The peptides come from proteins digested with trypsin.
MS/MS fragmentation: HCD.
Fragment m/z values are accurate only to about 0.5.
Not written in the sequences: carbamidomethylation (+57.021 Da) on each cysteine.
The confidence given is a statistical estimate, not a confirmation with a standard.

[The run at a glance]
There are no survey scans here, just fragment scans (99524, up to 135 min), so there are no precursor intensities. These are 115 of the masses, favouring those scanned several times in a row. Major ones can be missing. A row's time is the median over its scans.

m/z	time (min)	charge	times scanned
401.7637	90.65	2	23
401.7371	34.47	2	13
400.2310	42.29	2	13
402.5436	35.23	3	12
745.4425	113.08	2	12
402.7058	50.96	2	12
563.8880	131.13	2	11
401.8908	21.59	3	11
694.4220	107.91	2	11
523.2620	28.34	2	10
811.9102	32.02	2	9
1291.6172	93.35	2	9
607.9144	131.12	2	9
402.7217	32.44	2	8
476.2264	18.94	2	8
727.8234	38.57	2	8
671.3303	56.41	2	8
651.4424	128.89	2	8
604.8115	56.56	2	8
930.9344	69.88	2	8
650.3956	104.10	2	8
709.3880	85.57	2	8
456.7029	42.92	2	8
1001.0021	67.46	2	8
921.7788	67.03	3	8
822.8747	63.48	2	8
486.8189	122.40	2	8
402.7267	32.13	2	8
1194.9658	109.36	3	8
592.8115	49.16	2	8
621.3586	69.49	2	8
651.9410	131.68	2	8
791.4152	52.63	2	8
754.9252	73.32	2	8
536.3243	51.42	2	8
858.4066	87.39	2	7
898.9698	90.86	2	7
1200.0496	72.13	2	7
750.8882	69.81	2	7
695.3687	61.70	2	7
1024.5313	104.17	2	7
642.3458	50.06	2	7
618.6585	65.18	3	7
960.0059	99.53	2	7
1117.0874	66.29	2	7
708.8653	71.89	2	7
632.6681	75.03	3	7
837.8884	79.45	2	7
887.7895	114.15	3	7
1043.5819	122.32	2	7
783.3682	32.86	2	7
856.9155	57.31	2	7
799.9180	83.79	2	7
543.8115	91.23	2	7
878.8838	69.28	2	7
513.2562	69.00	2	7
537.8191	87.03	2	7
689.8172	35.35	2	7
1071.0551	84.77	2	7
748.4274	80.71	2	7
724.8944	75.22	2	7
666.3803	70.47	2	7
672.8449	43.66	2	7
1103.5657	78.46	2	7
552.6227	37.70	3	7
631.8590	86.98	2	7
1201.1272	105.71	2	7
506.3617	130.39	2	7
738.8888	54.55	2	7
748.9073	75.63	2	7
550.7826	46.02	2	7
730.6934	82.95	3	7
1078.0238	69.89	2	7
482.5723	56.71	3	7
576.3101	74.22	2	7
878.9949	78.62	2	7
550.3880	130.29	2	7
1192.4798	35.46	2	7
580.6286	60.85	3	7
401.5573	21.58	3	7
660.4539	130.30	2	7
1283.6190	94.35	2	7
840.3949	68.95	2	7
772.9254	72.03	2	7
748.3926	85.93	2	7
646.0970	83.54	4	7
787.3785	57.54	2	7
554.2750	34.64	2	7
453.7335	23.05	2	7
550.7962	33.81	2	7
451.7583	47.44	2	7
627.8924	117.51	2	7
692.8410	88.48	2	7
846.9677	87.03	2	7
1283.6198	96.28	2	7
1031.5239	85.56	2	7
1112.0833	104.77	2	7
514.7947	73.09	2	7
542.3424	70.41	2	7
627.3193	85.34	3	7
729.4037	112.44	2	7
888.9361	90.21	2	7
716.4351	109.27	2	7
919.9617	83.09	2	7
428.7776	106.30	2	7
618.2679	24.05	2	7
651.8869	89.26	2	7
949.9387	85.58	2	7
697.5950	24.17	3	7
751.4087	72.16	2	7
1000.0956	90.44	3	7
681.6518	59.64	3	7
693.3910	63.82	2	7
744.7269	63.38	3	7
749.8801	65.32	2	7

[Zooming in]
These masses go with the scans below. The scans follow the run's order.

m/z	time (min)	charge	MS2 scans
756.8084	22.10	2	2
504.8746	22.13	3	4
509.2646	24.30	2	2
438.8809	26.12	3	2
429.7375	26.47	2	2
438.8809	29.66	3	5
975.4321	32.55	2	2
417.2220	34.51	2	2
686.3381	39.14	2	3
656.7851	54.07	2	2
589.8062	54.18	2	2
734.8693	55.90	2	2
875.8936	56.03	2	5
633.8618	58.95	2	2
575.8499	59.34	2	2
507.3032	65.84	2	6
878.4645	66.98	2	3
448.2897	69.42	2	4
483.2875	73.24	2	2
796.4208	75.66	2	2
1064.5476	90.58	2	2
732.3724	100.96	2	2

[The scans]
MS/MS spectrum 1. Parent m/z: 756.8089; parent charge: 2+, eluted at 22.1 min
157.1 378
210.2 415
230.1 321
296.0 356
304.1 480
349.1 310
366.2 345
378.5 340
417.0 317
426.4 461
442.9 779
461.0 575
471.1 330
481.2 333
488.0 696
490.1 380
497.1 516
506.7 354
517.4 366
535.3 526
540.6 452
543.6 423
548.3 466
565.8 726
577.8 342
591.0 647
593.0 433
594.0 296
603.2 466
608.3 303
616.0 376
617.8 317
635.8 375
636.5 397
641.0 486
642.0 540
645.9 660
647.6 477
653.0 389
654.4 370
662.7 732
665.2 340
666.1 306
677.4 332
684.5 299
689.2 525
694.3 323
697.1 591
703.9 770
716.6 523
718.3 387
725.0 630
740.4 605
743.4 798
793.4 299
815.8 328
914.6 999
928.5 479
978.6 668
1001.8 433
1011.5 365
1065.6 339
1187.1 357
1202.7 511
Labelled peaks: y2 +ER = 304.1; y5 +M[Oxidation]VD = 665.2; y8 +PSE = 978.6; y9 +S = 1065.6; y10 +H = 1202.7; b4 = 535.3
Putative peptide: YM[Oxidation]HSPSEM[Oxidation]VDER (fairly confident, 90%)

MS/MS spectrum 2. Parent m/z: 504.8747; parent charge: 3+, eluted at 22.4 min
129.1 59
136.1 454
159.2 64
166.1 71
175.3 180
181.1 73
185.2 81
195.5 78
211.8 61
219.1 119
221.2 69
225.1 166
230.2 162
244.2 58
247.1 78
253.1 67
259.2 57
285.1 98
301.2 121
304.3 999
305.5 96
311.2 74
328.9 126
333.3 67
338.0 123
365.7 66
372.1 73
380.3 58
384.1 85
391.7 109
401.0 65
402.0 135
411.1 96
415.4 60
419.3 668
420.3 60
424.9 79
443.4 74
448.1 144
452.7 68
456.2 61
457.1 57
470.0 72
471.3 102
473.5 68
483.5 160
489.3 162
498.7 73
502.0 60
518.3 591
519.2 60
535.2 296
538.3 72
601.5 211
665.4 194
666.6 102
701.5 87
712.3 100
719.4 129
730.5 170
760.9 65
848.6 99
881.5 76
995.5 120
The same neutral mass as scan 1, at another charge and at about the same time. Recurring here: that scan's b4, y2 and y5.
Labelled peaks: y1 +R = 175.3; y2 +E = 304.3; y3 +D = 419.3; y4 +V = 518.3; y5 +M[Oxidation] = 665.4; y5^2 = 333.3; y7 +SE = 881.5; b2 +YM[Oxidation] = 311.2; b3 +H = 448.1; b4 +S = 535.2; b6 +PS = 719.4; b7 +E = 848.6; b7^2 = 424.9; b8 +M[Oxidation] = 995.5; b8-18^2 = 489.3; Imm-Y = 136.1; y4 13C = 519.2; y5 13C = 666.6
Putative peptide: YM[Oxidation]HSPSEM[Oxidation]VDER (confident, 99%)

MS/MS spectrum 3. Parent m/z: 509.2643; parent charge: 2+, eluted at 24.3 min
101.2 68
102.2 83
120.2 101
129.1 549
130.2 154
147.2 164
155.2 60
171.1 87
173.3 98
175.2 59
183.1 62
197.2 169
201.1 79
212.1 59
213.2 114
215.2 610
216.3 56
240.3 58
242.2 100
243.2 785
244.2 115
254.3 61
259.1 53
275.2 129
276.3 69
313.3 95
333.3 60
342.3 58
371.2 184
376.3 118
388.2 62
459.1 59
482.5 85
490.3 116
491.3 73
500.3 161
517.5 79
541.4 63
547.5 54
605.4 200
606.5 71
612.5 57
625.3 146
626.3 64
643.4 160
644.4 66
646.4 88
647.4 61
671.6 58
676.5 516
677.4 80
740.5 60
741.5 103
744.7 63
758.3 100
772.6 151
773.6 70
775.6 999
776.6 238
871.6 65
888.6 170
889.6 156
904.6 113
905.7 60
Labelled peaks: y1 +R = 175.2; y4 +LTQ = 517.5; y5 +E = 646.4; y6 +E = 775.6; y6^2 = 388.2; y7 +I = 888.6; b2 +EI = 243.2; y7-17 = 871.6; a1 = 102.2; a2 = 215.2; y6 13C = 776.6
Putative peptide: EIEELTQR (leaning, 70%); else none of these (doubtful, 30%)

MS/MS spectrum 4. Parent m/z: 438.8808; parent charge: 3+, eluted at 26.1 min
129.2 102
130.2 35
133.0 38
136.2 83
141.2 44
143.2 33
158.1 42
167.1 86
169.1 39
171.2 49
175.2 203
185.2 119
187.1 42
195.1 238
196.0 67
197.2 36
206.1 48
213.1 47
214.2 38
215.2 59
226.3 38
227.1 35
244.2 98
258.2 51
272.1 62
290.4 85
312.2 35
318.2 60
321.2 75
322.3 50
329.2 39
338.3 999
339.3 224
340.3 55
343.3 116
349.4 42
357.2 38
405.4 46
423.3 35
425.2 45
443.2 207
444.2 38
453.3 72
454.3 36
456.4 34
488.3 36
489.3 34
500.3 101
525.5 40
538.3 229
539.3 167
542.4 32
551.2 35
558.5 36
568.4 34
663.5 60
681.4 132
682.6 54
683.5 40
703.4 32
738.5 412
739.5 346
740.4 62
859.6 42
Labelled peaks: y1 +R = 175.2; y3^2 +TG = 167.1; y9^2 = 423.3; b2 +QE = 258.2; b7^2 = 343.3; b9^2 +SL = 443.2
Putative peptide: QEPDGGTSLPTGR (fairly confident, 95%)

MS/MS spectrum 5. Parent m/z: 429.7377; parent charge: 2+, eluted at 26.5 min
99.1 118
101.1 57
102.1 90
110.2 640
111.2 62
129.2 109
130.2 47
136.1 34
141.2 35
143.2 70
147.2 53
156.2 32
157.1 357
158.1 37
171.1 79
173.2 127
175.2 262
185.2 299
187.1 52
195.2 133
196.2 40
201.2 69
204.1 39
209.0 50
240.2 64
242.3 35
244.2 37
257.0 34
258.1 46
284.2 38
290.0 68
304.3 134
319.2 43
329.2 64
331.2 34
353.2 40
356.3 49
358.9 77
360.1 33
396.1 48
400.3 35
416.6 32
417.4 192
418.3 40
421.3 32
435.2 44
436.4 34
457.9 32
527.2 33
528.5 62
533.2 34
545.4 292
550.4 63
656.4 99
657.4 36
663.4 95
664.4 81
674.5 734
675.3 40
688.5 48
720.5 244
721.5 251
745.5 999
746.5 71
Labelled peaks: y1 +R = 175.2; y2 +E = 304.3; y3 +I = 417.4; y4 +Q = 545.4; y5 +E = 674.5; y6 +A = 745.5; b2 +IA = 185.2; y3-17 = 400.3; a2 or y1-18 = 157.1; y5-18 or a6 = 656.4; y3 13C = 418.3; y5 13C = 675.3; y6 13C = 746.5
Putative peptide: IAEQIER (confident, 99%)

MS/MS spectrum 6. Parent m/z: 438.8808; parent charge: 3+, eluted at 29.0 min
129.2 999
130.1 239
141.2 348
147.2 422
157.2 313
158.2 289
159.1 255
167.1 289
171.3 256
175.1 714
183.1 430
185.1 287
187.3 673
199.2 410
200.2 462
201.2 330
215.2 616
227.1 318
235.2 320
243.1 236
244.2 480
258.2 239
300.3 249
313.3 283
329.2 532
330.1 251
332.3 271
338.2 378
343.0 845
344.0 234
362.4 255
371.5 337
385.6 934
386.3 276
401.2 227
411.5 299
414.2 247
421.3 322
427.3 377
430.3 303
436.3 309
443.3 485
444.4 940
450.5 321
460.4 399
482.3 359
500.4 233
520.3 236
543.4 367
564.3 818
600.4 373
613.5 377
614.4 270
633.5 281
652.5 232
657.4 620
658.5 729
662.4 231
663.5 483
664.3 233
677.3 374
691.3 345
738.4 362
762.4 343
Same precursor as scan 4, but 3 min later. Shared peaks include that scan's b2, b7^2, b9^2, y1 and y3^2.
Labelled peaks: y1 +R = 175.1; y3^2 +TG = 167.1; y4 +P = 430.3; y5 +L = 543.4; b2 +QE = 258.2; b7^2 = 343.0; b9^2 +SL = 443.3
Putative peptide: QEPDGGTSLPTGR (leaning, 65%); else none of these (doubtful, 35%)

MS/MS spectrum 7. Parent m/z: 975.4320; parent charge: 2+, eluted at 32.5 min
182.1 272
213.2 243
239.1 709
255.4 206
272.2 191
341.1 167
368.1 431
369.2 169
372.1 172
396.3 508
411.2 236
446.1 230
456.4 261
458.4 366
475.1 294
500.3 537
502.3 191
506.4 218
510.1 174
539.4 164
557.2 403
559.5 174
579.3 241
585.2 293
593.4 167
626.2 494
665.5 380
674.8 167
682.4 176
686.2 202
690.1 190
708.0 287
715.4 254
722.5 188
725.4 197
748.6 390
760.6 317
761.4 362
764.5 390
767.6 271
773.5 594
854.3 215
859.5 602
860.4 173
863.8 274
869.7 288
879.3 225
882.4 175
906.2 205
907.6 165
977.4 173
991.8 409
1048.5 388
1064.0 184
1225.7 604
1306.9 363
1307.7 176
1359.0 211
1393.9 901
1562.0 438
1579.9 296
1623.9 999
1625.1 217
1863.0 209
Labelled peaks: y2 +PR = 272.2; y5 +STV = 559.5; y9 = 991.8; y10 +G = 1048.5; y12 +EE = 1306.9; y13 +S = 1393.9; y15 +ET = 1623.9; b4 = 456.4; b5 +T = 557.2; b7 +SE = 773.5; b15 = 1579.9; y2-17 = 255.4; b5-18 = 539.4; y12 13C = 1307.7
Putative peptide: PTQETSEEGDSETSTVPR (confident, 99%)

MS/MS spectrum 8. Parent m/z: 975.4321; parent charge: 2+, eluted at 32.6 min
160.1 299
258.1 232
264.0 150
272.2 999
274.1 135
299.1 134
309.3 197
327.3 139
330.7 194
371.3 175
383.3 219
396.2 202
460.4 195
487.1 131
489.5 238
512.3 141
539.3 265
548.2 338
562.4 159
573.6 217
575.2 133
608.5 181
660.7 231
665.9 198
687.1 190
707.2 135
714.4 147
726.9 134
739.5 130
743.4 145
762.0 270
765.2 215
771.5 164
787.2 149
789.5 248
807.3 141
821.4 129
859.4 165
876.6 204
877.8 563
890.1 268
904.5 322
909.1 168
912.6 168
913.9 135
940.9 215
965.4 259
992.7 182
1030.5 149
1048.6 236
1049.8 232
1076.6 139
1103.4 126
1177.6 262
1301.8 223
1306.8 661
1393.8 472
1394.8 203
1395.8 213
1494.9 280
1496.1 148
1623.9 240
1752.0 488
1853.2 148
Same precursor as scan 7 and at about the same time. The peaks in common include that scan's y2, y10, y12, y13 and y15.
Labelled peaks: y2 +PR = 272.2; y3 +V = 371.3; y6 +TST = 660.7; y7 +E = 789.5; y8 +S = 876.6; y10 +GD = 1048.6; y11 +E = 1177.6; y12 +E = 1306.8; y13 +S = 1393.8; y14 +T = 1494.9; y15 +E = 1623.9; y16 +Q = 1752.0; b3 +PTQ = 327.3; b3-18 = 309.3; b5-18 = 539.3; y13 13C = 1394.8; y14 13C = 1496.1
Putative peptide: PTQETSEEGDSETSTVPR (confident, 99%)

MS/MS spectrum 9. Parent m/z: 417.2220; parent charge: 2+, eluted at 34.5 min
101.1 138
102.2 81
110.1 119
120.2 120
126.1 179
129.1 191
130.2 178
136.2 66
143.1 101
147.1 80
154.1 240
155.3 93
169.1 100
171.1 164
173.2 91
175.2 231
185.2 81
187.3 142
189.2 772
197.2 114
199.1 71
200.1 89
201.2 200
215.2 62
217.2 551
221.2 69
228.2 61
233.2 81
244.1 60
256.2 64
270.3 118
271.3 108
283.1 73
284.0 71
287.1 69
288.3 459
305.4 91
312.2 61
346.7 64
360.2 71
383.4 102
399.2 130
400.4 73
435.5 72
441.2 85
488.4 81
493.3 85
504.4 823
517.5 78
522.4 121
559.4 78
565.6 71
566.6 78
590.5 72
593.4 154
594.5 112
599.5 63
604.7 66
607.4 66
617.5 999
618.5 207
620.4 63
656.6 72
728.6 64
Labelled peaks: y1 +R = 175.2; y2 +L = 288.3; y4 +SE = 504.4; y5 +I = 617.5; b2 +SE = 217.2; y2-18 = 270.3; y5-18 = 599.5; b2-18 = 199.1; b3-18 = 312.2; a2 = 189.2; y5 13C = 618.5
Putative peptide: SEISELR (tentative, 55%); else SEITDLR (doubtful, 10%); else none of these (doubtful, 35%)
More than one sequence is compatible with the scan.

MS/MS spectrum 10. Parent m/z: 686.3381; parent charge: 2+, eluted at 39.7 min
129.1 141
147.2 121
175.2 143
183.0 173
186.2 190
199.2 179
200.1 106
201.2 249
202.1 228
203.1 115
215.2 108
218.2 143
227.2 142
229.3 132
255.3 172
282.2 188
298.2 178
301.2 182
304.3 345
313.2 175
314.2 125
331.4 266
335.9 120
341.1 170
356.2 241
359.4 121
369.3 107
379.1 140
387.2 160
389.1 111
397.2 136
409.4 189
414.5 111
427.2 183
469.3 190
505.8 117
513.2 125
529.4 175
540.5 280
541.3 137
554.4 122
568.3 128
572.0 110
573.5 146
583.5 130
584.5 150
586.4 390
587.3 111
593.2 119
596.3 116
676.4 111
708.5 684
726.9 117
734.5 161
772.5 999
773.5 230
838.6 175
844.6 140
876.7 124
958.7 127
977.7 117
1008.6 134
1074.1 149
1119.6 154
Labelled peaks: y1 +R = 175.2; y7 = 772.5; y11^2 = 586.4; b2 +LS = 201.2; b8 = 844.6; b2-18 = 183.0; b3-18 = 282.2; a4 or y7^2 = 387.2; b4-18 or y4-17 = 397.2; y7 13C = 773.5
Putative peptide: LSVDGQPM[Oxidation]NPAAR (fairly confident, 90%)

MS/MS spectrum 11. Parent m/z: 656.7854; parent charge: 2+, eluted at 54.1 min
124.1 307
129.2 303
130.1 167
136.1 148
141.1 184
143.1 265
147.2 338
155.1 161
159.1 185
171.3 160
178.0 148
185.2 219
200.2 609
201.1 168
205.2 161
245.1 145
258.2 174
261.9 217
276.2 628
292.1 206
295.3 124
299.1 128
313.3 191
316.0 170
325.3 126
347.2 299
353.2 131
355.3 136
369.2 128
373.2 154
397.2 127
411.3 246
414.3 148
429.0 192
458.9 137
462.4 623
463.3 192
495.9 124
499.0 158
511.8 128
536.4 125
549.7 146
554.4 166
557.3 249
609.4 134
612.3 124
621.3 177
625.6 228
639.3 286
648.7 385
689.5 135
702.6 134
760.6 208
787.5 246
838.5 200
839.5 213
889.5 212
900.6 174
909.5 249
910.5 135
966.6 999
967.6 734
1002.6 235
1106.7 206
Labelled peaks: y1 +K = 147.2; y2 +E = 276.2; y3 +W = 462.4; y4 +F = 609.4; y6 +DN = 838.5; y7 +A = 909.5; y8 +G = 966.6; y9^2 +M[Oxidation] = 557.3; y11^2 +AG = 621.3; b2 +AA = 143.1; b3 +G = 200.2; b4 +M[Oxidation] = 347.2; y1-18 = 129.2; y2-18 = 258.2; prec-17^2 = 648.7; Imm-W = 159.1; y3 13C = 463.3; y7 13C = 910.5; y8 13C = 967.6
Putative peptide: AAGM[Oxidation]GADNFWEK (confident, 99%)

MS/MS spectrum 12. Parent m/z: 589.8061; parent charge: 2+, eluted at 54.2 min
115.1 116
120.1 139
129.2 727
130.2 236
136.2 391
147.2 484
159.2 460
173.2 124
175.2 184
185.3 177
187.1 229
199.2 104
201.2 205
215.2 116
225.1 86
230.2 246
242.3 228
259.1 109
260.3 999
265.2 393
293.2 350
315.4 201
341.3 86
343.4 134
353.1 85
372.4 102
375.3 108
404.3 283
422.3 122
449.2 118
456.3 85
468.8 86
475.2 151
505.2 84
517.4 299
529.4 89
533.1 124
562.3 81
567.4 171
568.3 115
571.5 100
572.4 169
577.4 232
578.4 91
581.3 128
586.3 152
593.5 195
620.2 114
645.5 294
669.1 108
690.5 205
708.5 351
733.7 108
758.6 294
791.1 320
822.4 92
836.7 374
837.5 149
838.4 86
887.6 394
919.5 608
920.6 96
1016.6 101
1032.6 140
Labelled peaks: y1 +K = 147.2; y2 +L = 260.3; y3 +D = 375.3; y5 +FA = 593.5; y6 +D = 708.5; y7 +K = 836.7; y9^2 +DI = 533.1; b2 +GG = 115.1; b3 +D = 230.2; b4 +I = 343.4; b6 +KD = 586.3; b9 +FAD = 919.5; b10 +L = 1032.6; y1-18 = 129.2; y2-18 = 242.3; y6-18 = 690.5; a4 = 315.4; Imm-F = 120.1; y7 13C = 837.5; b9 13C = 920.6
Putative peptide: GGDIKDFADLK (confident, 99%)

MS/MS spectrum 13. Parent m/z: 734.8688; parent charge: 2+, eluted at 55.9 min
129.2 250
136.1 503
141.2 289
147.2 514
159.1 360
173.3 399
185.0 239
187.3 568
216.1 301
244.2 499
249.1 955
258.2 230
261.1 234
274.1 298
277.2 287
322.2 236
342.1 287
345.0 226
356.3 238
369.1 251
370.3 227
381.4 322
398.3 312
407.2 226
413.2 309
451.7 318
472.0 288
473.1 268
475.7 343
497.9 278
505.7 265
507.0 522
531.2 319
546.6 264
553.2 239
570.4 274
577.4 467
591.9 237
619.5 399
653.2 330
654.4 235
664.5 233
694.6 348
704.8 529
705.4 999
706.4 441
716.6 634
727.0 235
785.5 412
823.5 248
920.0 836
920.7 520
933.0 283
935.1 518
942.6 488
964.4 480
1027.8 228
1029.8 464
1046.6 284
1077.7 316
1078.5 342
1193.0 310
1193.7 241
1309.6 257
Labelled peaks: y1 +K = 147.2; y5 = 531.2; y7 +GQ = 716.6; y9 +PE = 942.6; y9^2 = 472.0; y10 +S = 1029.8; y11 +Y = 1193.0; b2 +YL = 277.2; y1-18 = 129.2; a2 = 249.1
Putative peptide: YLYSPEGQEIAAK (leaning, 80%); else none of these (doubtful, 20%)

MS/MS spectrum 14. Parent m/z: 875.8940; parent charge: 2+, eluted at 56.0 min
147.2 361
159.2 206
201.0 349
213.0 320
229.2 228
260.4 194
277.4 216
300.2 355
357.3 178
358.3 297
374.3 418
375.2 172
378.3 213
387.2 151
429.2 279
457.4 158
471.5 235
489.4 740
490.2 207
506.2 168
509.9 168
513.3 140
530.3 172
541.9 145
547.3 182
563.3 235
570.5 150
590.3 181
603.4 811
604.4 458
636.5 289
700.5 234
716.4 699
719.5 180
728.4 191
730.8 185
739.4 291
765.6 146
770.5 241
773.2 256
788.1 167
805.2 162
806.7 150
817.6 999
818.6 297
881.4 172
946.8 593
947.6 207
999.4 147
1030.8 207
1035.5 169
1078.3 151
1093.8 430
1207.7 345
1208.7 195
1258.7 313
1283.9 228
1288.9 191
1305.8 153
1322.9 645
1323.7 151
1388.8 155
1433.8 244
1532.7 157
Labelled peaks: y1 +K = 147.2; y2 +L = 260.4; y3 +N = 374.3; y4 +D = 489.4; y5 +N = 603.4; y6 +L = 716.4; y7 +T = 817.6; y8 +E = 946.8; y9 +M[Oxidation] = 1093.8; y10 +N = 1207.7; y11 +D = 1322.9; b3 +ADL = 300.2; b4 +E = 429.2; b7 +DNM[Oxidation] = 805.2; b9 +ET = 1035.5; y3-17 = 357.3; y12-18 = 1433.8; a2 = 159.2; y4 13C = 490.2; y7 13C = 818.6; y8 13C = 947.6; y10 13C = 1208.7
Putative peptide: ADLEDNM[Oxidation]ETLNDNLK (confident, 99%)

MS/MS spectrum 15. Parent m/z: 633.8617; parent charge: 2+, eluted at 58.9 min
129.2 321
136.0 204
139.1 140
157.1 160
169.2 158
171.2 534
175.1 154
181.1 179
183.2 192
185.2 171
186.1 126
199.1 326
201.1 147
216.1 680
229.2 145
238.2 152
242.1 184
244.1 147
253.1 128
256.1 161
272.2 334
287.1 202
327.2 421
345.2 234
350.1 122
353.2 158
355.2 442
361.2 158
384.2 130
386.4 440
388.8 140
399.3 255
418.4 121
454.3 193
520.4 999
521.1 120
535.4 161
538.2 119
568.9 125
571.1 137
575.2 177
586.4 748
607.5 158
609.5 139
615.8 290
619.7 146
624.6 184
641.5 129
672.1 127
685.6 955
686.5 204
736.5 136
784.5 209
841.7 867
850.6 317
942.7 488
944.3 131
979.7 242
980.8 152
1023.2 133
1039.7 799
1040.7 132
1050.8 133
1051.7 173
Labelled peaks: y1 +R = 175.1; y3 +PN = 386.4; y5 +SI = 586.4; y6 +V = 685.6; y7 +V = 784.5; y8 +G = 841.7; y9 +T = 942.7; y10 +P = 1039.7; y10^2 = 520.4; b2 +AG = 129.2; y6 13C = 686.5; y10 13C = 1040.7
Putative peptide: AGVPTGVVSIPNR (confident, 99%)

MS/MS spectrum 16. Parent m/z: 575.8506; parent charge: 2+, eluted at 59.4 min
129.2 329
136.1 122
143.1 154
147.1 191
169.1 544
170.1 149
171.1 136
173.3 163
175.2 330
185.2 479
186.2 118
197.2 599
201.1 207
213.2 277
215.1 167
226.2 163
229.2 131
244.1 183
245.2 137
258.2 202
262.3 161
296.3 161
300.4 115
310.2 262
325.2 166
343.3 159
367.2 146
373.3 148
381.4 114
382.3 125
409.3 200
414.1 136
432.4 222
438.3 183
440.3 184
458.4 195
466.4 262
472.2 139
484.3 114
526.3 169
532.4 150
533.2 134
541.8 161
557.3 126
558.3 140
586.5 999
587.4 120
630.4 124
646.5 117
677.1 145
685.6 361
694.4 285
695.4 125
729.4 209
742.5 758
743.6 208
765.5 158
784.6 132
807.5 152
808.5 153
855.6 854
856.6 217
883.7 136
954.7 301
Labelled peaks: y1 +R = 175.2; y2 +S = 262.3; y5 +PVQ = 586.5; y6 +V = 685.6; y6^2 = 343.3; y7 +G = 742.5; y8 +L = 855.6; y9 +V = 954.7; b2 +VP = 197.2; b3 +V = 296.3; b4 +L = 409.3; b5 +G = 466.4; y3-17 = 373.3; a2 = 169.1; a4 = 381.4; y5 13C = 587.4; y8 13C = 856.6
Putative peptide: VPVLGVPVQSR (confident, 99%)

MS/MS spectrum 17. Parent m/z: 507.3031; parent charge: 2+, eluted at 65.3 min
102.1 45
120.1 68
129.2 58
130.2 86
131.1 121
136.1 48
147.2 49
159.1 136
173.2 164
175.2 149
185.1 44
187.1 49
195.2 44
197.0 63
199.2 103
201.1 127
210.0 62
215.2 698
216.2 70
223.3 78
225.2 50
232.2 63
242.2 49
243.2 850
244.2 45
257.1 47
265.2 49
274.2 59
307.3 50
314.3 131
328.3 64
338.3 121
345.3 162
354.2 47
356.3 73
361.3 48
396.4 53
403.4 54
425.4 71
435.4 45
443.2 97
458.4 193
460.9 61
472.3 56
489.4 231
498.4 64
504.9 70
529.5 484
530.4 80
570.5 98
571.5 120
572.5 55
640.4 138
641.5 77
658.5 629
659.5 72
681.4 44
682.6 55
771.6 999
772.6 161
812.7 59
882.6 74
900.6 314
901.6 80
Labelled peaks: y1 +R = 175.2; y2 +V = 274.2; y3 +A = 345.3; y4 +I = 458.4; y5 +A = 529.5; y5^2 = 265.2; y6 +E = 658.5; y7 +I = 771.6; y8 +E = 900.6; b2 +LE = 243.2; b3 +I = 356.3; y6-18 = 640.4; y8-18 = 882.6; b2-18 = 225.2; b3-18 = 338.3; a2 = 215.2; prec-18^2 = 498.4; y5 13C = 530.4; y6 13C = 659.5; y7 13C = 772.6; y8 13C = 901.6
Putative peptide: LEIEAIAVR (tentative, 50%); else IEIEAIAVR (tentative, 50%)
The sequence fits with Ile and with Leu.

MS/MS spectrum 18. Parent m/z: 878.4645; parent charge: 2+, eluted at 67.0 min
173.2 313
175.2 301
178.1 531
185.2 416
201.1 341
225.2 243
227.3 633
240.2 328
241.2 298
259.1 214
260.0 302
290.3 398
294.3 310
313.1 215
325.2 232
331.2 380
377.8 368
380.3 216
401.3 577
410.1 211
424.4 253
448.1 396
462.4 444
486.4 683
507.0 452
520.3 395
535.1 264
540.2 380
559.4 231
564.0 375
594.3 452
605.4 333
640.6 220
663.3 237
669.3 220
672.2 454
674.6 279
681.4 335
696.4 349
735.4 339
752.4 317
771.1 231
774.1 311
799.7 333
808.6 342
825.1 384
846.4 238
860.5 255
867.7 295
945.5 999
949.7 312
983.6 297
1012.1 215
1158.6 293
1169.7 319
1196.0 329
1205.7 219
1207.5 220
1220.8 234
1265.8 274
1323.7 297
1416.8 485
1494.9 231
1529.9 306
Labelled peaks: y1 +R = 175.2; y3 +PE = 401.3; y8 = 846.4; y9 +V = 945.5; y16 = 1529.9; b2 +IL = 227.3; b5-18 = 380.3; a4 = 313.1
Putative peptide: ILGGGSNLVVSDSGVPER (fairly confident, 90%)

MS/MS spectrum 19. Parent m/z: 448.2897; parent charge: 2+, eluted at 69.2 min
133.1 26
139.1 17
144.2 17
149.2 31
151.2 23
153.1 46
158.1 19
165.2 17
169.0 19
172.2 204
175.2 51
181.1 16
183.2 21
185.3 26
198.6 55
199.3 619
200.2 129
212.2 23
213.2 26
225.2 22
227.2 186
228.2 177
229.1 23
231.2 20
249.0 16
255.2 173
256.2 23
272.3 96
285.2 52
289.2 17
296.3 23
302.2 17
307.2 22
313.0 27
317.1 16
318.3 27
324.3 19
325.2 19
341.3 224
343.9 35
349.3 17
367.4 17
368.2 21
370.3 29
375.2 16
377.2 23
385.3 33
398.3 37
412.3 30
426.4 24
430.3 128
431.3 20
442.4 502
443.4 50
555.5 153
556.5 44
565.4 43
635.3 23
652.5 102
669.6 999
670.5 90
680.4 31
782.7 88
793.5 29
Labelled peaks: y1 +R = 175.2; y2 +P = 272.3; y3 +L = 385.3; y4 +G = 442.4; y5 +I = 555.5; y6 +N = 669.6; y7 +I = 782.7; b2 +LI = 227.2; b3 +N = 341.3; y2-17 = 255.2; y3-17 = 368.2; y6-17 = 652.5; b3-17 = 324.3; a2 = 199.3; a4 = 426.4; y4 13C = 443.4; y5 13C = 556.5; y6 13C = 670.5
Putative peptide: LINIGLPR (confident, 99%)

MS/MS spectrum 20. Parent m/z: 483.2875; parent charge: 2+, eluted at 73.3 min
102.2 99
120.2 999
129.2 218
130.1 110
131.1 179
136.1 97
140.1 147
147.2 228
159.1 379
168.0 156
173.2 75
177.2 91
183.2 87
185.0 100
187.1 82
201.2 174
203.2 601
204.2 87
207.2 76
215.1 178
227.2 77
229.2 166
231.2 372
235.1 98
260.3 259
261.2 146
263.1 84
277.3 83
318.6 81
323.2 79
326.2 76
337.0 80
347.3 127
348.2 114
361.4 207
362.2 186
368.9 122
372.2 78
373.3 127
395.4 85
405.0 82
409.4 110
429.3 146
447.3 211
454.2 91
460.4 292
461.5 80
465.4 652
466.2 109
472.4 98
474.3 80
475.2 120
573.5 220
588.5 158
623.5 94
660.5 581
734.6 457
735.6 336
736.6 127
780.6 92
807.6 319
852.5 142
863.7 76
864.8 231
Labelled peaks: y1 +K = 147.2; y2 +L = 260.3; y3 +T = 361.4; y4 +V = 460.4; y4^2 = 231.2; y5 +L = 573.5; y6 +S = 660.5; y7 +F = 807.6; b2 +TG = 159.1; y1-18 = 129.2; a2 = 131.1; prec-18^2 = 474.3; Imm-F = 120.2; y4 13C = 461.5
Putative peptide: TGFSLVTLK (confident, 99%)

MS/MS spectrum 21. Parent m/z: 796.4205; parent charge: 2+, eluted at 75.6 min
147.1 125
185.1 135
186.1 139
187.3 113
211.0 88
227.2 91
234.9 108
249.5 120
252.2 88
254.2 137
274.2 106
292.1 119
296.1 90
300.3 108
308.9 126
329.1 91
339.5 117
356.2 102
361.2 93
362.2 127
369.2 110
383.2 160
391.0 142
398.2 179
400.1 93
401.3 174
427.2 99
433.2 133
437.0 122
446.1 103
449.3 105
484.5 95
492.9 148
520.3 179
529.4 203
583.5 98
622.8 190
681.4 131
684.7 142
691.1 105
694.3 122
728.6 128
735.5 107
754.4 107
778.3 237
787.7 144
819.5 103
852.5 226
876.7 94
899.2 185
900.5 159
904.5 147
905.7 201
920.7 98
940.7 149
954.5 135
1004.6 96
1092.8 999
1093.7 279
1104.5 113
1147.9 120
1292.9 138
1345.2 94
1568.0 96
Labelled peaks: y2 +VR = 274.2; y9 = 1092.8; y11 +TV = 1292.9; b3 +GEL = 300.3; b4 +T = 401.3; b10 = 1104.5; prec-18^2 = 787.7; y9 13C = 1093.7
Putative peptide: GELTVPYNTELTVR (fairly confident, 90%)

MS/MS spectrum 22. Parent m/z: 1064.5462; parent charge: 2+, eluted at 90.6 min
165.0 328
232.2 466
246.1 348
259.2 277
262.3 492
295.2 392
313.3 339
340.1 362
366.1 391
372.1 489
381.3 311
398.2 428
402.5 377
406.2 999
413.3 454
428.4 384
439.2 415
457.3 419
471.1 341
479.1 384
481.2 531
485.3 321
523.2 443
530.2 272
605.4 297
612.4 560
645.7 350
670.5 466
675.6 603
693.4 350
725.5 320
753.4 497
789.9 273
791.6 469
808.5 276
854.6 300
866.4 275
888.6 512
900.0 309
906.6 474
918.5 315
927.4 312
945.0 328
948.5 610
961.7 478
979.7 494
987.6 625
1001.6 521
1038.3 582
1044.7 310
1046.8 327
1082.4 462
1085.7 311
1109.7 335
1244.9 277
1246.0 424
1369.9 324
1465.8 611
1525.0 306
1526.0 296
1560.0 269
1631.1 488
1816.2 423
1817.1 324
Labelled peaks: y2 +DK = 262.3; y4 +GS = 406.2; y7 +AVV = 675.6; y8 +N = 789.9; y9 +V = 888.6; y10 +I = 1001.6; y13 +GSV = 1244.9; y16 +GEE = 1560.0; y17 +A = 1631.1; y19 +AN = 1816.2; b3 +QIA = 313.3; b16 = 1525.0; b9-18 = 866.4; b16 13C = 1526.0; y19 13C = 1817.1
Putative peptide: QIAANAGEEGSVIVNAVVGSDK (confident, 99%)

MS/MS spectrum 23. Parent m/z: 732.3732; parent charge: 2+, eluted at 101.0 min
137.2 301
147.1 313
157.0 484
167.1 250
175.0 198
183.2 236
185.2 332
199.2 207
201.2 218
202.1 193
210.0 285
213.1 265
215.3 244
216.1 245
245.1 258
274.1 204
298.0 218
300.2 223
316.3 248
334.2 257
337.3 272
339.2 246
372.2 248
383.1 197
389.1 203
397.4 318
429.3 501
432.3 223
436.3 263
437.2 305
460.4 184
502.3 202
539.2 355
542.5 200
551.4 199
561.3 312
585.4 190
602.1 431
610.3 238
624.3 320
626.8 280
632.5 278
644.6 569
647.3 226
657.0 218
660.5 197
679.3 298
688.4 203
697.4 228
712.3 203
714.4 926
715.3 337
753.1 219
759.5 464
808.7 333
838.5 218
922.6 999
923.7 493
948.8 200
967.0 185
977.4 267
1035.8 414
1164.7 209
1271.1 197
Labelled peaks: y4 = 460.4; y6 +AL = 644.6; y7 +D = 759.5; y8 +Y = 922.6; y9 +L = 1035.8; y10 +E = 1164.7; b2 +LA = 185.2; b3 +D = 300.2; b4 +E = 429.3; b5 +L = 542.5; y8 13C = 923.7
Putative peptide: LADELYDALDGLR (confident, 99%)

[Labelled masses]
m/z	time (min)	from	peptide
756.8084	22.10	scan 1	YM[Oxidation]HSPSEM[Oxidation]VDER
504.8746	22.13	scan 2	YM[Oxidation]HSPSEM[Oxidation]VDER
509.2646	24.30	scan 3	EIEELTQR (uncertain)
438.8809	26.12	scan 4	QEPDGGTSLPTGR
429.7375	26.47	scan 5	IAEQIER
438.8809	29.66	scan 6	QEPDGGTSLPTGR (uncertain)
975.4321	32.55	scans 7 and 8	PTQETSEEGDSETSTVPR
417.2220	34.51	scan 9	SEISELR (uncertain)
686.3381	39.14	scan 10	LSVDGQPM[Oxidation]NPAAR
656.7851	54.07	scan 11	AAGM[Oxidation]GADNFWEK
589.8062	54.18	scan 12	GGDIKDFADLK
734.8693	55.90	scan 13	YLYSPEGQEIAAK (uncertain)
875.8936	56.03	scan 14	ADLEDNM[Oxidation]ETLNDNLK
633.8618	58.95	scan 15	AGVPTGVVSIPNR
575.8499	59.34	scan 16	VPVLGVPVQSR
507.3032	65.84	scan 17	LEIEAIAVR (I or L uncertain)
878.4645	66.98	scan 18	ILGGGSNLVVSDSGVPER
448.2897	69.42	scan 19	LINIGLPR
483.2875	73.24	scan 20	TGFSLVTLK
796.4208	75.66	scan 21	GELTVPYNTELTVR
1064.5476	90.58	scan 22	QIAANAGEEGSVIVNAVVGSDK
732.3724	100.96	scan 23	LADELYDALDGLR